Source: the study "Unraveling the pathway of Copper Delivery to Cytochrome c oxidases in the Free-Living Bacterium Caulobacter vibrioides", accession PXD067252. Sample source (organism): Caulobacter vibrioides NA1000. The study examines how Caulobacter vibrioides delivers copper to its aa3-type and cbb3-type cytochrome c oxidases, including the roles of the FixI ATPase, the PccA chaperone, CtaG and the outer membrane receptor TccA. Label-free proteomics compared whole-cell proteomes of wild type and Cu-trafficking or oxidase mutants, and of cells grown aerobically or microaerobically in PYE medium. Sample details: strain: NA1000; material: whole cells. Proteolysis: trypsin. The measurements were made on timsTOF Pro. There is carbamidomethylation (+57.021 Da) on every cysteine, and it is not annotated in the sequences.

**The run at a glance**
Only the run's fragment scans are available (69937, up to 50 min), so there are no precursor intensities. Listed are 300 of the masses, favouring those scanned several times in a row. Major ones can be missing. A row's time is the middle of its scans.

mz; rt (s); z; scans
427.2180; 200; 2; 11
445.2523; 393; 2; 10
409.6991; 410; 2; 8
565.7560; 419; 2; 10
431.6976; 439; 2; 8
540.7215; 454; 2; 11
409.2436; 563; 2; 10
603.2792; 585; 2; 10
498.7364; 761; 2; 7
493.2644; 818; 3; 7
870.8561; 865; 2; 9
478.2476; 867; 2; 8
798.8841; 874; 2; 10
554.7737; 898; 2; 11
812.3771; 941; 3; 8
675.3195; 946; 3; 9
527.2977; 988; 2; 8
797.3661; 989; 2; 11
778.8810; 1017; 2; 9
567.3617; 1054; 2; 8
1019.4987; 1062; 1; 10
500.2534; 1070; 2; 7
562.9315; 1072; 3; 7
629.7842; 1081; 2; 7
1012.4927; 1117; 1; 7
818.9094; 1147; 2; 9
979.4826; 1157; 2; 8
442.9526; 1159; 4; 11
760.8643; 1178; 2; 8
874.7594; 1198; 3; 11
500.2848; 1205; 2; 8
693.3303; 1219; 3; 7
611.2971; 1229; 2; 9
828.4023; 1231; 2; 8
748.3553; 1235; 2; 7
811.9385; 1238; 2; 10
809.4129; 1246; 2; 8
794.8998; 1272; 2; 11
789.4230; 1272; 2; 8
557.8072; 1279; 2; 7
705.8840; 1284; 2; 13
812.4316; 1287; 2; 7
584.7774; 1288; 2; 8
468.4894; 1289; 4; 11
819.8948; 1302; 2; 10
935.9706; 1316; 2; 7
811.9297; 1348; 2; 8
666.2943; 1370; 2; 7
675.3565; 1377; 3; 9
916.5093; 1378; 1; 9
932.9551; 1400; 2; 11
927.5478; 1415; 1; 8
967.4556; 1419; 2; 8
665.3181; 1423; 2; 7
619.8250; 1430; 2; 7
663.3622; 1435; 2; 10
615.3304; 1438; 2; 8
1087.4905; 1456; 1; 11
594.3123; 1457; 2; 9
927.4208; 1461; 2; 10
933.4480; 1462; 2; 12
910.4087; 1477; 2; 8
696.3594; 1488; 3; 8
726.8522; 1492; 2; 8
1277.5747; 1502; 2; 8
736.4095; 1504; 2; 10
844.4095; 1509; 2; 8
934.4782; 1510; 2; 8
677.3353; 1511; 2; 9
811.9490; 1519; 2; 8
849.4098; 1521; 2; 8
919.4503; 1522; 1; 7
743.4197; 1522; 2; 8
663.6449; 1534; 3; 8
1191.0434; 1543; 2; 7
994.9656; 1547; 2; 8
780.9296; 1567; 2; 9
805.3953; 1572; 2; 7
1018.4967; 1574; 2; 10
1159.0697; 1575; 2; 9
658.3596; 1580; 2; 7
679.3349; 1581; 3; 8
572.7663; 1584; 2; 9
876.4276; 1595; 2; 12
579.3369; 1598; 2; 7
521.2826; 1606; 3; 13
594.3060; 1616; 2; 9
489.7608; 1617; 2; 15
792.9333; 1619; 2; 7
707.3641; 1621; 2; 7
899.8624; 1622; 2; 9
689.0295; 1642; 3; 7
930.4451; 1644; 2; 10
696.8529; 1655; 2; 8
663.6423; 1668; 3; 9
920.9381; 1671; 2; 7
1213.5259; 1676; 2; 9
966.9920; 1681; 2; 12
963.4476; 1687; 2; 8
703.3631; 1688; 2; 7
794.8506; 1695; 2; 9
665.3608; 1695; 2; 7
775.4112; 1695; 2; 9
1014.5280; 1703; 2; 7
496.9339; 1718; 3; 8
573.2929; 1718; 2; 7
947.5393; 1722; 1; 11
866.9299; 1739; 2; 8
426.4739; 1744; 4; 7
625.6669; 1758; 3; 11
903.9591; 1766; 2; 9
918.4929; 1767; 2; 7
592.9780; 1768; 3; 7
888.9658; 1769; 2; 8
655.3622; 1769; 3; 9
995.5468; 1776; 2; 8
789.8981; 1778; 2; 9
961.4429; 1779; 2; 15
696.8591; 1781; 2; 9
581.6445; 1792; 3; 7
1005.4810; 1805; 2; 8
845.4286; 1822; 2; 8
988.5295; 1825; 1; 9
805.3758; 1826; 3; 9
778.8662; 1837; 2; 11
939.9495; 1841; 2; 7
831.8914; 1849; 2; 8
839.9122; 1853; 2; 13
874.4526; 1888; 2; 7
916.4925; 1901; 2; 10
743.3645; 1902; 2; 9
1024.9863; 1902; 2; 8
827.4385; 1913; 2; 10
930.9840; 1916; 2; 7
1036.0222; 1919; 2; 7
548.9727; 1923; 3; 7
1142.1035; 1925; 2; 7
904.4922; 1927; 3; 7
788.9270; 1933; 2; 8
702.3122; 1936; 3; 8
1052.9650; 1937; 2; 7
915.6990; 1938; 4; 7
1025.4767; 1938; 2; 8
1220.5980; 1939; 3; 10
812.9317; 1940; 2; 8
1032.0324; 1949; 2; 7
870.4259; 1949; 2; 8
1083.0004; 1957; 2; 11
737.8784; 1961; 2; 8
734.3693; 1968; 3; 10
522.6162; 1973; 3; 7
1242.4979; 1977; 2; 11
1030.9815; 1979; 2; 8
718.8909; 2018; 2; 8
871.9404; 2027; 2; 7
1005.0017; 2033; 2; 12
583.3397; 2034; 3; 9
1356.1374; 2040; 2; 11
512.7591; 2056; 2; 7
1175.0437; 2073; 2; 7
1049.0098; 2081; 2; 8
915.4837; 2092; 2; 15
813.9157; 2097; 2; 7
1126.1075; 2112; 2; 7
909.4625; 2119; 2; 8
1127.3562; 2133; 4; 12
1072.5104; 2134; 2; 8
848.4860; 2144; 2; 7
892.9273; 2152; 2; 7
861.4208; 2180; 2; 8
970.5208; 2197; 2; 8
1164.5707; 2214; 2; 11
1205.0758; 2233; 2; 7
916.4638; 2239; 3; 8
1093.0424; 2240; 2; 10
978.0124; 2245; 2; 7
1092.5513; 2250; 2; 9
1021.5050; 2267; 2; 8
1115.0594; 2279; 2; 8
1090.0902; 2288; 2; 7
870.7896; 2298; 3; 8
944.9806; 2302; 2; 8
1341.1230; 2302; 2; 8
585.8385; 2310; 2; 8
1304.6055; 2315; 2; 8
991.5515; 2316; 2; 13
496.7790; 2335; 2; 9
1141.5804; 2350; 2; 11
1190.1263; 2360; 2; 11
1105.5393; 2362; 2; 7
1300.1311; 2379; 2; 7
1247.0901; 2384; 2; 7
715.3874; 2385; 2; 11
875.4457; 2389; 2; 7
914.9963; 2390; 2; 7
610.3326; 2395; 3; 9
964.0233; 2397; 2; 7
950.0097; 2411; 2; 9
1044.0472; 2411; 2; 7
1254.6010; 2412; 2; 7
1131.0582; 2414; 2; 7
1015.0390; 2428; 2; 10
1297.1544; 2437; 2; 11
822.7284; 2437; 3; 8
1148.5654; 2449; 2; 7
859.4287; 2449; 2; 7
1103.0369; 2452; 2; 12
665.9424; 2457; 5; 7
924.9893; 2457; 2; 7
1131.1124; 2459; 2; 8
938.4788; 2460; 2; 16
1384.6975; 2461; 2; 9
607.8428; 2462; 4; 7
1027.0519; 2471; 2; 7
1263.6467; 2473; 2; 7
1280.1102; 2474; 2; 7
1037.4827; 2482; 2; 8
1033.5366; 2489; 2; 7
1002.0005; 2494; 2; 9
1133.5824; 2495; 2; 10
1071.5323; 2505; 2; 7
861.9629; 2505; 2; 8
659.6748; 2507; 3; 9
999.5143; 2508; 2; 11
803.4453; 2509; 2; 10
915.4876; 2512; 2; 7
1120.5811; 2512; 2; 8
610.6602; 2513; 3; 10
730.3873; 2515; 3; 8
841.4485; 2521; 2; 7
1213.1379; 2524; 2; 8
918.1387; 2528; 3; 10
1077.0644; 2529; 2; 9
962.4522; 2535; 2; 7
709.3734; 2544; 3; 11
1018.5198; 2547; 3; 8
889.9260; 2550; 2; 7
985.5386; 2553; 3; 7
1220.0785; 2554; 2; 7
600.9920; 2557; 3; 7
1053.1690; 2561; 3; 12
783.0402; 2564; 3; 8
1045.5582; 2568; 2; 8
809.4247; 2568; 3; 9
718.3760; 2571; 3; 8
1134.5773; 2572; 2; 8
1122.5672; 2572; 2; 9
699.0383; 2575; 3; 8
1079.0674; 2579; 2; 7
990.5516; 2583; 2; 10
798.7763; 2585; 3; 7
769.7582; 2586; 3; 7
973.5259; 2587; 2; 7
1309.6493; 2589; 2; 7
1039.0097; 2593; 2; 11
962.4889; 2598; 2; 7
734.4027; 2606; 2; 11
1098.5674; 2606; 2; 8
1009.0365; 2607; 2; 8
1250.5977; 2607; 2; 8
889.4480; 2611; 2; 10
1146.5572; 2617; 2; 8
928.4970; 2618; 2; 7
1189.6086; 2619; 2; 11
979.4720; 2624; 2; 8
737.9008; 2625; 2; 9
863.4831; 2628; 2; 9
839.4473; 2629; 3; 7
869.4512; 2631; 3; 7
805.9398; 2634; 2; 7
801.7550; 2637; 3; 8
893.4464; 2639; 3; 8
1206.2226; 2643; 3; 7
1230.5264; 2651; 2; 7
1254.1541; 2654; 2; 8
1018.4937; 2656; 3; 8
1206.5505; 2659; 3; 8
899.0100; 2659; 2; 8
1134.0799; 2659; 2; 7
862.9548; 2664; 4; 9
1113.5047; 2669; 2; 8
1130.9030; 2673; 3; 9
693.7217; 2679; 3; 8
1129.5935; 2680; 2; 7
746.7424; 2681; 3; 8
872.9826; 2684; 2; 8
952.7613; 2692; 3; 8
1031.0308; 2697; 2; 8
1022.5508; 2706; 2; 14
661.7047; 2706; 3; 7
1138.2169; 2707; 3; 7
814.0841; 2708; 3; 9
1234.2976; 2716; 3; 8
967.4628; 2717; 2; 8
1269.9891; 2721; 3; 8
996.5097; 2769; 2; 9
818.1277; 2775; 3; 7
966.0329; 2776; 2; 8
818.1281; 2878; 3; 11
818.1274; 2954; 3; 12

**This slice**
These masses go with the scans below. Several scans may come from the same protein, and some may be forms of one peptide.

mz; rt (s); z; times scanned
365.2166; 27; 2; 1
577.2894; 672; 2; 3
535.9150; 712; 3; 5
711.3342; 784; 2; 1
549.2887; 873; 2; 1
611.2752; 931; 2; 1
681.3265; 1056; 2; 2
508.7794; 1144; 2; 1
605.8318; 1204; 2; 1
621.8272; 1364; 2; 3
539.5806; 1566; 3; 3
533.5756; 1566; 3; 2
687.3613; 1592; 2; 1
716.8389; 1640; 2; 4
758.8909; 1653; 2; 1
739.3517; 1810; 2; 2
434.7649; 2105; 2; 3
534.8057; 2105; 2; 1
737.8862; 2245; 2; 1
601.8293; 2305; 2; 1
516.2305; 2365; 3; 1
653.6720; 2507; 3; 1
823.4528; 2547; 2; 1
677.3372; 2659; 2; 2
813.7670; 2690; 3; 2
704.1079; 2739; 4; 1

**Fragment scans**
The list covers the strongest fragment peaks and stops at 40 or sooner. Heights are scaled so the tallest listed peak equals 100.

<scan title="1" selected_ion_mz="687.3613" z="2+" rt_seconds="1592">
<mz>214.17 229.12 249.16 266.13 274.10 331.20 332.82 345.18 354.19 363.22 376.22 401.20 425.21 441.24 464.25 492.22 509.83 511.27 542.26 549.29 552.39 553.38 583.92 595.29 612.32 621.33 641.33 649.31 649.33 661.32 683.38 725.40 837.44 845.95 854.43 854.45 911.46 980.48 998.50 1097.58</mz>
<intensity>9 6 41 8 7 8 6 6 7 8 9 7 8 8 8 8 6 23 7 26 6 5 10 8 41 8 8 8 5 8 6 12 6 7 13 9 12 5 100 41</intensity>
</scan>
Matched peaks:
y5	511.27
y6	612.32
y7	725.40
y8	854.45
y9	911.46
y10	998.50
y11	1097.58
y11(2+)	549.29
b3	376.22
b6	649.33
y6-17	595.29
y10-18	980.48
a2	249.16
int AGH	266.13
int GELT	401.20
Candidate: YLVSGELTAGHAR 0.99
Protein: Chromosome-partitioning protein ParB (parB, B8GW30)

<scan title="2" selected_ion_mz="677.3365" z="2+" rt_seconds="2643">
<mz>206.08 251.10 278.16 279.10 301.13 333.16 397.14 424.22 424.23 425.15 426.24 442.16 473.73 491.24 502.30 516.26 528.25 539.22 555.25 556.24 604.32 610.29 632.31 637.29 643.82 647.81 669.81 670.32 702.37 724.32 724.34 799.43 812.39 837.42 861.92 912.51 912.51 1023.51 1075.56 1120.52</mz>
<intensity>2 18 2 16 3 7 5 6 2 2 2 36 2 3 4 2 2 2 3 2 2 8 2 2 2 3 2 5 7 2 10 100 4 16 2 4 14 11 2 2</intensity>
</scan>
Matched peaks:
y4	502.30
y6	702.37
y7	799.43
y8	912.51
b2	279.10
b3	442.16
b4	555.25
a2	251.10
Candidate: DYYIPAEEVVR 0.99
Protein: Quinol cytochrome oxidase polypeptide I (qoxB, A0A0H3C8Y3)

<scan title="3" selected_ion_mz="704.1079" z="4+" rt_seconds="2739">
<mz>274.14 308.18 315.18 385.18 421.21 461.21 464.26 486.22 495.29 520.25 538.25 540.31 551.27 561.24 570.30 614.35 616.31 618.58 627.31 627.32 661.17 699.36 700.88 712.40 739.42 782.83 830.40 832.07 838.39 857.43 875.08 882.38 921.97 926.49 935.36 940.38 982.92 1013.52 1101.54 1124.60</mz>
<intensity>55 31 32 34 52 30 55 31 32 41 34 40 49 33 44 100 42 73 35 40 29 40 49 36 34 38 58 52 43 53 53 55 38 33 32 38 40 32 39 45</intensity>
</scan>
Matched peaks:
y5	627.32
y7(2+)	421.21
y10	1124.60
y13(2+)	699.36
y19(2+)	1013.52
b10	1101.54
b10(2+)	551.27
b18-17(2+)	921.97
Candidate: VKDTDTQALESDLSSVLGLDVSIDHR 0.60
Protein: Chromosome-partitioning protein ParB (parB, B8GW30), if the peptide is right

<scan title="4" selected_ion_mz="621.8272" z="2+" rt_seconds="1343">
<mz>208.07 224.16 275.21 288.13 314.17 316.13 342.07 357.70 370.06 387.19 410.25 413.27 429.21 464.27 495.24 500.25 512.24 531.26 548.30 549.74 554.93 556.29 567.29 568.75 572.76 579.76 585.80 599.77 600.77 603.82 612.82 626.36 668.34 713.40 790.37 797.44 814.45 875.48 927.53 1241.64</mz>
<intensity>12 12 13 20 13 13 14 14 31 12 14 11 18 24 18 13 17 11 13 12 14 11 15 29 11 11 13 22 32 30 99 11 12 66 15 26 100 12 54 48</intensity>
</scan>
Matched peaks:
y2	275.21
y5	626.36
y6	713.40
y7	814.45
y8	927.53
y8(2+)	464.27
b2	316.13
b3	429.21
y9-18(2+)	548.30
b4-18	512.24
a2	288.13
precursor-18(2+)	612.82
Candidate: EWLTSVDHKK 0.99
Protein: Quinol cytochrome oxidase polypeptide I (qoxB, A0A0H3C8Y3)

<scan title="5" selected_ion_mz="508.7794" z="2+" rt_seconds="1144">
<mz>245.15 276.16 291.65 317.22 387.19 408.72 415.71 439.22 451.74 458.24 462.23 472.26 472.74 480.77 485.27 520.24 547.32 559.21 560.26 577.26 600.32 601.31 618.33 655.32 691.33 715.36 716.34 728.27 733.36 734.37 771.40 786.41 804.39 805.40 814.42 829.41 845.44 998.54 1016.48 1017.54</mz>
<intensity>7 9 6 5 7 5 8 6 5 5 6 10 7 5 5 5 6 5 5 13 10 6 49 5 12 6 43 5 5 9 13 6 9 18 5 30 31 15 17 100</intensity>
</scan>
Matched peaks: none
Candidate: no reliable match

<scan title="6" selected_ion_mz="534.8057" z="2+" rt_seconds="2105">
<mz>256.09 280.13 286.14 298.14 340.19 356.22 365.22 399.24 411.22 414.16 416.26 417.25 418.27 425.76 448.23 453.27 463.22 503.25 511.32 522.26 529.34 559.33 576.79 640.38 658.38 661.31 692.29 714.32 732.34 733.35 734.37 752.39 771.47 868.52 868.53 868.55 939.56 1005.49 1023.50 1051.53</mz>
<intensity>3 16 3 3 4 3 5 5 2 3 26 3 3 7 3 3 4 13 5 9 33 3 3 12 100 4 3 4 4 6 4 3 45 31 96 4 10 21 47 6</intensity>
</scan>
Matched peaks:
y3	416.26
y4	529.34
y5	658.38
y6	771.47
y7	868.53
y8	939.56
b3	298.14
b4	411.22
y3-17	399.24
y5-18	640.38
y7-18(2+)	425.76
b3-18	280.13
b5-18	522.26
int PIE	340.19
int IEI	356.22
Candidate: EAPIEILQR 0.99
Protein: Chromosome-partitioning protein ParB (parB, B8GW30)

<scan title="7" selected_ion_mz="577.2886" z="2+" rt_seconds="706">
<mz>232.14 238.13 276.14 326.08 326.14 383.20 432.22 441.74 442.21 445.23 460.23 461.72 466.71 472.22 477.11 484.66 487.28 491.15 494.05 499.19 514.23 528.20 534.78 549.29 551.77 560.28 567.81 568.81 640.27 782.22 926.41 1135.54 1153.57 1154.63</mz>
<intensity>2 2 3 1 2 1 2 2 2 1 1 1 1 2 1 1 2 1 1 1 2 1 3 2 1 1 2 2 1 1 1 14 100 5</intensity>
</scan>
Matched peaks:
y2	232.14
y4	432.22
b4	472.22
b8(2+)	461.72
y5-18(2+)	276.14
b3-17	326.14
precursor	1153.57
Candidate: GREEIHAEGR 0.90
Protein: DUF1697 domain-containing protein (CCNA_02193, A0A0H3C982)

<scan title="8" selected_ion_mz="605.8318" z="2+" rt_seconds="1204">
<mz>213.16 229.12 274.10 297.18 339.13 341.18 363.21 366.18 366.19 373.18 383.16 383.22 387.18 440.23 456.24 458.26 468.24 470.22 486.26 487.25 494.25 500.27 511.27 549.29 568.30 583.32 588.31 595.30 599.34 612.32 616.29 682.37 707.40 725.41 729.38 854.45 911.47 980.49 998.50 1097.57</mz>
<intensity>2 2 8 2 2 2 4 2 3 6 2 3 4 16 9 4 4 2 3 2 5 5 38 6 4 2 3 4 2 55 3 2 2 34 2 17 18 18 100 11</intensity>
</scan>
Compared with scan 1, the neutral mass is about 163.06 Da lighter. Recurring here: that scan's y5, y6, y7, y8, y9, y10, y11 and y11(2+). Shifted by that mass: scan 1's b6 to 486.26 (b5 here).
Matched peaks:
y3	383.22
y4	440.23
y5	511.27
y6	612.32
y7	725.41
y7(2+)	363.21
y8	854.45
y9	911.47
y9(2+)	456.24
y10	998.50
y11	1097.57
y11(2+)	549.29
b5	486.26
b6	599.34
y3-17	366.18
y5-17	494.25
y6-17	595.30
y7-18	707.40
y10-18	980.49
b5-18	468.24
b7-18	682.37
a5	458.26
int SGE	274.10
int SGEL	387.18
Candidate: LVSGELTAGHAR 0.99
Protein: Chromosome-partitioning protein ParB (parB, B8GW30)

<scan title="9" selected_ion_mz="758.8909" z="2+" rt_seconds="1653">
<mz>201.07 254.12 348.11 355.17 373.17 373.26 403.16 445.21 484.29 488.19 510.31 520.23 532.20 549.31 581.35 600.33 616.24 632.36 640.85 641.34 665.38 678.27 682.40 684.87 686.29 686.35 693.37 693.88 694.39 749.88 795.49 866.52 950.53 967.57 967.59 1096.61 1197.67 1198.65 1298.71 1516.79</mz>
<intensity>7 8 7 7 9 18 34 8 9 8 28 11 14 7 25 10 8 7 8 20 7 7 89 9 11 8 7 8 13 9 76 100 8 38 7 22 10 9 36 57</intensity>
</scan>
Matched peaks:
y3	373.26
y4	510.31
y5	581.35
y6	682.40
y7	795.49
y8	866.52
y9	967.57
y9(2+)	484.29
y10	1096.61
y11	1197.67
y12	1298.71
y13(2+)	693.37
y6-17	665.38
y9-17	950.53
y12-18(2+)	640.85
y12-17(2+)	641.34
b2-18	201.07
b4-18	403.16
b5-18	532.20
precursor-18(2+)	749.88
Candidate: MSTTETALTAHVVR 0.99
Protein: Cobalt-zinc-cadmium resistance protein czcD (czcD, A0A0H3C394)

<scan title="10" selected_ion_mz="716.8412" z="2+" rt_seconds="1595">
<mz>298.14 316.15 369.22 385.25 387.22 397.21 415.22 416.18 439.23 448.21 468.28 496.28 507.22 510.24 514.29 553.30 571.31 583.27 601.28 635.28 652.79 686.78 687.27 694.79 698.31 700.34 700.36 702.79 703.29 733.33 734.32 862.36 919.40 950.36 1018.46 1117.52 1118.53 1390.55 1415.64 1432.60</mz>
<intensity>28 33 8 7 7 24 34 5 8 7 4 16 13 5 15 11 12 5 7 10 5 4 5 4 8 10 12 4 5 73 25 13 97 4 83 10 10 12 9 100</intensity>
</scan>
Matched peaks:
y4	448.21
y7	733.33
y8	862.36
y9	919.40
y10	1018.46
y11	1117.52
b3	316.15
b4	415.22
b5	514.29
b6	571.31
b7	700.36
b3-18	298.14
b4-18	397.21
b5-18	496.28
b6-18	553.30
a4	387.22
y11 13C	1118.53
Candidate: ESVVVGEPGMSEGR 0.90
Protein: Chromosome-partitioning protein ParB (parB, B8GW30)

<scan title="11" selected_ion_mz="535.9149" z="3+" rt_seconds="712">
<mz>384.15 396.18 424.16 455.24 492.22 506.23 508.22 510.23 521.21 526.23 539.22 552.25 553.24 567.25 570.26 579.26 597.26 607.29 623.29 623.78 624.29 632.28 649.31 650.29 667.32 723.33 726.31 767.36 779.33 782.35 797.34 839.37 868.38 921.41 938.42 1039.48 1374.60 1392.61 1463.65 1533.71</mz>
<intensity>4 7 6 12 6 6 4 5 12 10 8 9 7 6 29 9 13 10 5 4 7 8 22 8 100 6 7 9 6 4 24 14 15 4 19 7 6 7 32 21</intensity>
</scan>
Matched peaks:
y5	579.26
b13	1374.60
b5-18	570.26
Candidate: [Acetyl]-MESVVVGEPGMSEGR 0.60; HSLGDVTGAYWDER 0.05
Another sequence also explains some of the peaks.
Protein: Chromosome-partitioning protein ParB (parB, B8GW30), if the peptide is right

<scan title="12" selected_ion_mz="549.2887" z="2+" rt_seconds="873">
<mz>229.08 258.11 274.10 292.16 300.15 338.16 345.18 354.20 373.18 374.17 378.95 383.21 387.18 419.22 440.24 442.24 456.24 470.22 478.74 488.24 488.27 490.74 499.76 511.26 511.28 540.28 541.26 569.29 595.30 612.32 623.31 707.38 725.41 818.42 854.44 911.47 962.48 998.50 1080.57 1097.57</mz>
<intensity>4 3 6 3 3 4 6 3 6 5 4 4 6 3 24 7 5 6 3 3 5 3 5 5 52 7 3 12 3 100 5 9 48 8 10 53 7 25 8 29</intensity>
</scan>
Relative to scan 8, the neutral mass is about 113.09 Da lighter. Shared peaks include scan 8's y4, y5, y6, y7, y8, y9, y9(2+) and y10. Moved by the same mass: scan 8's b5 to 373.18 (b4 here).
Matched peaks:
y3	383.21
y4	440.24
y5	511.28
y6	612.32
y7	725.41
y8	854.44
y9	911.47
y9(2+)	456.24
y10	998.50
y10(2+)	499.76
b4	373.18
y6-17	595.30
y7-18(2+)	354.20
y8-17(2+)	419.22
y10-18(2+)	490.74
b6-18	569.29
a4	345.18
precursor-18(2+)	540.28
precursor	1097.57
int SGE	274.10
Candidate: VSGELTAGHAR 0.99
Protein: Chromosome-partitioning protein ParB (parB, B8GW30)

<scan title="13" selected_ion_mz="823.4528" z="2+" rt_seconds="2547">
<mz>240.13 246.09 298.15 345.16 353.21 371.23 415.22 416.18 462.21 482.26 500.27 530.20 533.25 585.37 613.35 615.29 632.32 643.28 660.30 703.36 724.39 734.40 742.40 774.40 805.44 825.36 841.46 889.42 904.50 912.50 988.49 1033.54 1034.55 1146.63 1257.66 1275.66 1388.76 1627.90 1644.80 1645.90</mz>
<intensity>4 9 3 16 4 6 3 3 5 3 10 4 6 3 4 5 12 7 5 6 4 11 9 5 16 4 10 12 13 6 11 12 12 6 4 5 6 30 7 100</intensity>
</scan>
Matched peaks:
y6	734.40
y7	805.44
y8	904.50
y9	1033.54
y10	1146.63
y11	1275.66
y12	1388.76
b3	371.23
b4	500.27
b5	613.35
b6	742.40
b7	841.46
b8	912.50
y11-18	1257.66
b2-18	240.13
b3-18	353.21
b4-18	482.26
b6-18	724.39
y9 13C	1034.55
Candidate: EKLEIEVAPIAFMR 0.99
Protein: PhoH-like protein (phoH, A0A0H3C556)

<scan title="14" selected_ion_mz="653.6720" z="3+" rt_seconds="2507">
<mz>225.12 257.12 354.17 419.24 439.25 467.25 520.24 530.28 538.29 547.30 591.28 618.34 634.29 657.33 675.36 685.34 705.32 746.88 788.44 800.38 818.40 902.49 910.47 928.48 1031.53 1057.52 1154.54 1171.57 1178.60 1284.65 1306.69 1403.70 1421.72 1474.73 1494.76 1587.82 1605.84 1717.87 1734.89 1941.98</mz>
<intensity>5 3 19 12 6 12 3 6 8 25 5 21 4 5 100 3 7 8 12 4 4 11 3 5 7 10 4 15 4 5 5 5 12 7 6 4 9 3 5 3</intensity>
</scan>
Matched peaks: none
Candidate: unknown

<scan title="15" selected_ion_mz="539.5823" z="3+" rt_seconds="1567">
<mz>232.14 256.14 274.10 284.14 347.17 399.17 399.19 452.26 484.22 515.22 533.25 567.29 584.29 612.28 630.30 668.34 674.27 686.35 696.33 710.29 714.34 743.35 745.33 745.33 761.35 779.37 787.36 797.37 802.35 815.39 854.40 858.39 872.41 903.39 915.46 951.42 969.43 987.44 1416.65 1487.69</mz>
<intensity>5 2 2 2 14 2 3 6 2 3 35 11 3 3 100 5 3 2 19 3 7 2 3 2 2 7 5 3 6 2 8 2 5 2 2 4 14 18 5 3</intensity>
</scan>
Matched peaks:
y2	232.14
y3	347.17
y4	533.25
y5	630.30
y6	745.33
y7	802.35
y8	903.39
y12	1416.65
y13	1487.69
b6	714.34
b7	815.39
b8	872.41
b9	987.44
b4-18	452.26
b5-18	567.29
b6-18	696.33
b7-18	797.37
b7-18(2+)	399.19
b8-18	854.40
b9-18	969.43
a6	686.35
int PW-28	256.14
int TGD	274.10
int PW	284.14
int DPW	399.17
Candidate: EALRDETGDPWDGR 0.99
Protein: Quinol cytochrome oxidase polypeptide I (qoxB, A0A0H3C8Y3)

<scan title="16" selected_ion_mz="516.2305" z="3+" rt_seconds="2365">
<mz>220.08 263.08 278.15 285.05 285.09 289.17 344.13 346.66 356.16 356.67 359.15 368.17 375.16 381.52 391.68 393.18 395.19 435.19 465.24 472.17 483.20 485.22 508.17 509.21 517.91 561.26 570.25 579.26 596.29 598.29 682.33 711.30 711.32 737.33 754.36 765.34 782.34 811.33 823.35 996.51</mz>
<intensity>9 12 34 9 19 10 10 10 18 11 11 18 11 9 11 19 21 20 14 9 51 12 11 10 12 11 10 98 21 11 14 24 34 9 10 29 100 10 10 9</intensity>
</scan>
Matched peaks:
y2	278.15
y3	393.18
y4	579.26
y5	765.34
b3	368.17
b4	483.20
b5	596.29
b6	711.30
b6(2+)	356.16
b7	782.34
b7(2+)	391.68
int VHDL	465.24
Candidate: MVHDLDAWWDMK 0.99
Protein: Quinol cytochrome oxidase polypeptide I (qoxB, A0A0H3C8Y3)

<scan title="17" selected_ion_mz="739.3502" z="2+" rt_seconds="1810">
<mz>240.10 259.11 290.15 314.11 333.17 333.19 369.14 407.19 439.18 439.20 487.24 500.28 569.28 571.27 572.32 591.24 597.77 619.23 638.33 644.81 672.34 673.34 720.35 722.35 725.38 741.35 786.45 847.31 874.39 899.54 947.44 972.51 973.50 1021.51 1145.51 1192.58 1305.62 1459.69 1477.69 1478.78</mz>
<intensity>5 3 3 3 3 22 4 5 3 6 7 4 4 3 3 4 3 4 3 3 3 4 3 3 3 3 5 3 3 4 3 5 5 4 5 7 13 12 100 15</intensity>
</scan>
Matched peaks:
y2	333.19
y10	1192.58
y11	1305.62
b9	874.39
b11	1145.51
y11-17(2+)	644.81
b8-18	741.35
Candidate: DGIGDSTLDRDWK 0.90
Protein: DUF1697 domain-containing protein (CCNA_02193, A0A0H3C982)

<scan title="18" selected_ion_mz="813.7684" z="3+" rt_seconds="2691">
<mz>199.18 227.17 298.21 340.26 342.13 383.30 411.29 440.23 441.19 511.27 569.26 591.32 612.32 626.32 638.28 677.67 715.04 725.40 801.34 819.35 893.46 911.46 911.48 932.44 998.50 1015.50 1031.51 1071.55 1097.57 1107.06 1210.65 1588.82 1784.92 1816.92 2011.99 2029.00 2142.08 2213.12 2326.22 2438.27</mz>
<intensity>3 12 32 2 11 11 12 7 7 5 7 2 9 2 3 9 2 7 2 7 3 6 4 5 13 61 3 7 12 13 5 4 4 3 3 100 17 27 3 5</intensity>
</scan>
Compared with scan 1, the neutral mass is about 1065.58 Da heavier. The peaks in common include scan 1's y5, y6, y7, y9, y10 and y11.
Matched peaks:
y4	440.23
y5	511.27
y6	612.32
y7	725.40
y9	911.46
y10	998.50
y11	1097.57
y12	1210.65
y15	1588.82
y17	1816.92
y19	2029.00
y20	2142.08
y20(2+)	1071.55
y21	2213.12
y21(2+)	1107.06
y22	2326.22
b2	227.17
b3	298.21
b4	411.29
y9-18	893.46
y19-17	2011.99
a2	199.18
a4	383.30
int PDEV	441.19
int PDEVQ	569.26
Candidate: LLALPDEVQSYLVSGELTAGHAR 0.99
Protein: Chromosome-partitioning protein ParB (parB, B8GW30)

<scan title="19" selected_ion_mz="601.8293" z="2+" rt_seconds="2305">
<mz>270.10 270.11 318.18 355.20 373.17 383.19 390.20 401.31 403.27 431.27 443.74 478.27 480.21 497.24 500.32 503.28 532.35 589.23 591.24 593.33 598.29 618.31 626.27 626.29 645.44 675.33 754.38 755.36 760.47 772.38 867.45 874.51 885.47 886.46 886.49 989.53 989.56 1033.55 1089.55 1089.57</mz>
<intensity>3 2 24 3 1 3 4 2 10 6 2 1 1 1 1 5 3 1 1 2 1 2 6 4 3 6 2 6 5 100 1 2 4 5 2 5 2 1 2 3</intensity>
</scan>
Matched peaks:
y3	390.20
y4	503.28
y5	618.31
y6	675.33
y7	772.38
y8	885.47
y10	1089.55
b3	318.18
b4	431.27
y3-17	373.17
y7-18	754.38
y7-17	755.36
y8-18	867.45
a4	403.27
int PGD	270.11
int LPGD	383.19
int PGDLN	497.24
Candidate: LGFLPGDLNEK 0.90
Protein: PhoH-like protein (phoH, A0A0H3C556)

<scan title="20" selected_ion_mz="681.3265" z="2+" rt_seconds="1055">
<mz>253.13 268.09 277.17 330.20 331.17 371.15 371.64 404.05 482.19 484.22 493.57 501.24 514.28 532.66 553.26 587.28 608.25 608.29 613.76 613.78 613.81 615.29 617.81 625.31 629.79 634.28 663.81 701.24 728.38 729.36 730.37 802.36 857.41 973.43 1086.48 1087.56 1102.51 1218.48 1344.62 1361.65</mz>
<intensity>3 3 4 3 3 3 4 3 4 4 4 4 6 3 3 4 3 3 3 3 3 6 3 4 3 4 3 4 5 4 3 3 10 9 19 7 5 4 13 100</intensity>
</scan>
Matched peaks:
y4	501.24
y5	615.29
y7	857.41
y9	1086.48
b5	634.28
y4-17	484.22
b6-18	729.36
precursor	1361.65
Candidate: FKNDELNNPDR 0.99
Protein: Very short patch repair (Vsr) endonuclease (CCNA_02930, A0A0H3CAC1)

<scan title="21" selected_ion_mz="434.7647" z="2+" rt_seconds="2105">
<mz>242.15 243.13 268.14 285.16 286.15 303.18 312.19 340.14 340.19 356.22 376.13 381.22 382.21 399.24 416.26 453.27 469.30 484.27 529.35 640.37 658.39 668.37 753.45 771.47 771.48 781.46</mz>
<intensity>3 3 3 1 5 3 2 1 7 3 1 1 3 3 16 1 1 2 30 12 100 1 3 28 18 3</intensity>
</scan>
Compared with scan 6, this peptide measures about 200.08 Da lighter. Recurring here: scan 6's y3, y4, y5 and y6.
Matched peaks:
y2	303.18
y3	416.26
y4	529.35
y5	658.39
y6	771.47
b3	340.19
b4	453.27
y2-17	286.15
y3-17	399.24
y5-18	640.37
y6-18	753.45
a3	312.19
int LQ	242.15
int IE	243.13
int IEI	356.22
Candidate: PIEILQR 0.99
Protein: Chromosome-partitioning protein ParB (parB, B8GW30)

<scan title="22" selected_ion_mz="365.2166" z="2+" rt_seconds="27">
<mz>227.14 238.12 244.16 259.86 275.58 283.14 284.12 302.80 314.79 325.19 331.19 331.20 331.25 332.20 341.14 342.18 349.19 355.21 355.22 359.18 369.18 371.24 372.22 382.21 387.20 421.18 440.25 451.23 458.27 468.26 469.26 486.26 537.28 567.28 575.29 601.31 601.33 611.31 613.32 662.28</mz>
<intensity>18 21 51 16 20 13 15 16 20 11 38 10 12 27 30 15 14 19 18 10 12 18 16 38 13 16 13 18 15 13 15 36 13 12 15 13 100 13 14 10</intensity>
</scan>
Matched peaks:
y2	244.16
y3	331.20
y6	601.33
b5	486.26
y2-17	227.14
b3-17	283.14
b4-17	382.21
b5-18	468.26
a5	458.27
Candidate: KGNVSPK 0.85
Protein: PhoH-like protein (phoH, A0A0H3C556)

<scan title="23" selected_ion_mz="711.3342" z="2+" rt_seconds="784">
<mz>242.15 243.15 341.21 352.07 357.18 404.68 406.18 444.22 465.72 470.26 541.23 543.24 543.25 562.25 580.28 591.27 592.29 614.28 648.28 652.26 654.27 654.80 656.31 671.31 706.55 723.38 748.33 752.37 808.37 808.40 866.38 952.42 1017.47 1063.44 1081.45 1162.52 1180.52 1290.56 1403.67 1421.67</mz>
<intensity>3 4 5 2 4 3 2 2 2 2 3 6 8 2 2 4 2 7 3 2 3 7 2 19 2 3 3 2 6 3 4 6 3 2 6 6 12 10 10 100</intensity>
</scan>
Matched peaks:
y3	406.18
y4	543.25
y5	614.28
y6	671.31
y7	808.37
y7(2+)	404.68
y9	952.42
y10	1081.45
y10(2+)	541.23
y11	1180.52
y12(2+)	654.80
b2	242.15
b3	341.21
b4	470.26
b8	808.40
y6-17	654.27
y10-18	1063.44
y11-18	1162.52
y12-18	1290.56
precursor	1421.67
Candidate: IQVESGHGAHACR 0.99
Protein: Cobalt-zinc-cadmium resistance protein czcD (czcD, A0A0H3C394)

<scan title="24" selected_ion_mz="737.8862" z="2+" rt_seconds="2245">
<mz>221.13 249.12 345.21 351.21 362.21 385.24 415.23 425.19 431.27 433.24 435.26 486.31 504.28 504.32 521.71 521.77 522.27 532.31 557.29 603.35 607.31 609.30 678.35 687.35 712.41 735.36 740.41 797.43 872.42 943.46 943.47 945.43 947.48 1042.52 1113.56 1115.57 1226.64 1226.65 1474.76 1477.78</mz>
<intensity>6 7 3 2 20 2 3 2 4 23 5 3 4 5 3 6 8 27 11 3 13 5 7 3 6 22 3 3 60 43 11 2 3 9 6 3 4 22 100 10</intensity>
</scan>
Matched peaks:
y5	607.31
y6	678.35
y7	735.36
y8	872.42
y9	943.46
y10	1042.52
y10(2+)	521.77
y11	1113.56
y11(2+)	557.29
y12	1226.65
y13(2+)	687.35
b2	249.12
b3	362.21
b4	433.24
b5	532.31
b6	603.35
b7	740.41
b8	797.43
b4-18	415.23
a2	221.13
a5	504.32
a7	712.41
precursor	1474.76
int FLAV	431.27
y10(2+) 13C	522.27
Candidate: TFLAVAHGAGMLMR 0.99
Protein: PhoH-like protein (phoH, A0A0H3C556)

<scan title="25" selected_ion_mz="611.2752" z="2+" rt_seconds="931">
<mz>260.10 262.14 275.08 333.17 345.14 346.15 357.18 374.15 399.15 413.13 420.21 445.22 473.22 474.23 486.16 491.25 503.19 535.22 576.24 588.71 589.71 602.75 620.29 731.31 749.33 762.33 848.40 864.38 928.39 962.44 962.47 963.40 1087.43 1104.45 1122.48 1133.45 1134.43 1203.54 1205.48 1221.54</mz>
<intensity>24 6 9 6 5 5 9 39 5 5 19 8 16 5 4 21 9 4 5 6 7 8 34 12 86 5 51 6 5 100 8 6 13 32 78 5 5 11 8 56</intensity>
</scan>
Matched peaks: none
Candidate: no peptide assigned

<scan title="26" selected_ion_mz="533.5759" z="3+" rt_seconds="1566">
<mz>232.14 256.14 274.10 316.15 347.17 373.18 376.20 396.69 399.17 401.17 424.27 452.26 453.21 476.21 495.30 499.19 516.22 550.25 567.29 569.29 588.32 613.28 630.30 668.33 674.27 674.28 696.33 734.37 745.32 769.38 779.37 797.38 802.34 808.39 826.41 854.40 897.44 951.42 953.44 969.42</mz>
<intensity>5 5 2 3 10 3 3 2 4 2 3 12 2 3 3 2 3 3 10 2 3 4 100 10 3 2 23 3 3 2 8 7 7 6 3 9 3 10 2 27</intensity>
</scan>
Matched peaks:
y2	232.14
y3	347.17
y5	630.30
y6	745.32
y7	802.34
b4	452.26
b5	567.29
b6	696.33
b7	797.38
b8	854.40
b9	969.42
y4-17	516.22
y5-17	613.28
b5-17	550.25
b7-18	779.37
b9-18	951.42
b9-18(2+)	476.21
a4	424.27
a6	668.33
a7	769.38
a8	826.41
int TGD	274.10
int DPW	399.17
int RDE	401.17
Candidate: E[Dehydrated]ALRDETGDPWDGR 0.40; EALRD[Dehydrated]ETGDPWDGR 0.25; EALRDE[Dehydrated]TGDPWDGR 0.10; EALRDET[Dehydrated]GDPWDGR 0.10
Too few site-determining ions to place the modification firmly.
Protein: Quinol cytochrome oxidase polypeptide I (qoxB, A0A0H3C8Y3)

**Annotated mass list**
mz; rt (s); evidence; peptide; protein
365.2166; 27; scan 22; KGNVSPK; phoH
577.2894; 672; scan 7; GREEIHAEGR; DUF1697 domain-containing protein (A0A0H3C982)
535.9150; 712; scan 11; [Acetyl]-MESVVVGEPGMSEGR (uncertain); parB, if the peptide is right
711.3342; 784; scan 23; IQVESGHGAHACR; czcD
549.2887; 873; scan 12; VSGELTAGHAR; parB
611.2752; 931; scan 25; no label; -
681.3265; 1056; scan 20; FKNDELNNPDR; Very short patch repair (Vsr) endonuclease (A0A0H3CAC1)
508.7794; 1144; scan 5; no label; -
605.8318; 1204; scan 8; LVSGELTAGHAR; parB
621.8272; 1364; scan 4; EWLTSVDHKK; qoxB
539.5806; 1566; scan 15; EALRDETGDPWDGR; qoxB
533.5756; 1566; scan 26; E[Dehydrated]ALRDETGDPWDGR (site uncertain); qoxB
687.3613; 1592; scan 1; YLVSGELTAGHAR; parB
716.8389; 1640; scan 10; ESVVVGEPGMSEGR; parB
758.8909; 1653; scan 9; MSTTETALTAHVVR; czcD
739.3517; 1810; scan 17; DGIGDSTLDRDWK; DUF1697 domain-containing protein (A0A0H3C982)
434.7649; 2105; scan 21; PIEILQR; parB
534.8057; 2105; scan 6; EAPIEILQR; parB
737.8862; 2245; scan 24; TFLAVAHGAGMLMR; phoH
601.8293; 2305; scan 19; LGFLPGDLNEK; phoH
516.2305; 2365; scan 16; MVHDLDAWWDMK; qoxB
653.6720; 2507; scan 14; no label; -
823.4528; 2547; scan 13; EKLEIEVAPIAFMR; phoH
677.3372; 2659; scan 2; DYYIPAEEVVR; qoxB
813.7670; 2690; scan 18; LLALPDEVQSYLVSGELTAGHAR; parB
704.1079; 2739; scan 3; VKDTDTQALESDLSSVLGLDVSIDHR (uncertain); parB, if the peptide is right

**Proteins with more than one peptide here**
- Scans 1, 6, 8, 10, 12, 18 and 21: 7 peptides of Chromosome-partitioning protein ParB (parB, B8GW30). These scans cover residues 2-15, 46-54 and 182-204 of its 304 residues. Scans 3 and 11 may belong here too.
- Scans 2, 4, 15, 16 and 26: 4 peptides of Quinol cytochrome oxidase polypeptide I (qoxB, A0A0H3C8Y3). These scans cover residues 55-64, 532-545, 565-576 and 642-652 of its 665 residues.
- Scans 7 and 17: 2 peptides of DUF1697 domain-containing protein (CCNA_02193, A0A0H3C982). These scans cover residues 123-132 and 140-152 of its 177 residues.
- Scans 9 and 23: 2 peptides of Cobalt-zinc-cadmium resistance protein czcD (czcD, A0A0H3C394). These scans cover residues 281-294 and 322-334 of its 341 residues.
- Scans 13, 19, 22 and 24: 4 peptides of PhoH-like protein (phoH, A0A0H3C556). These scans cover residues 99-105, 133-146, 165-175 and 201-214 of its 314 residues.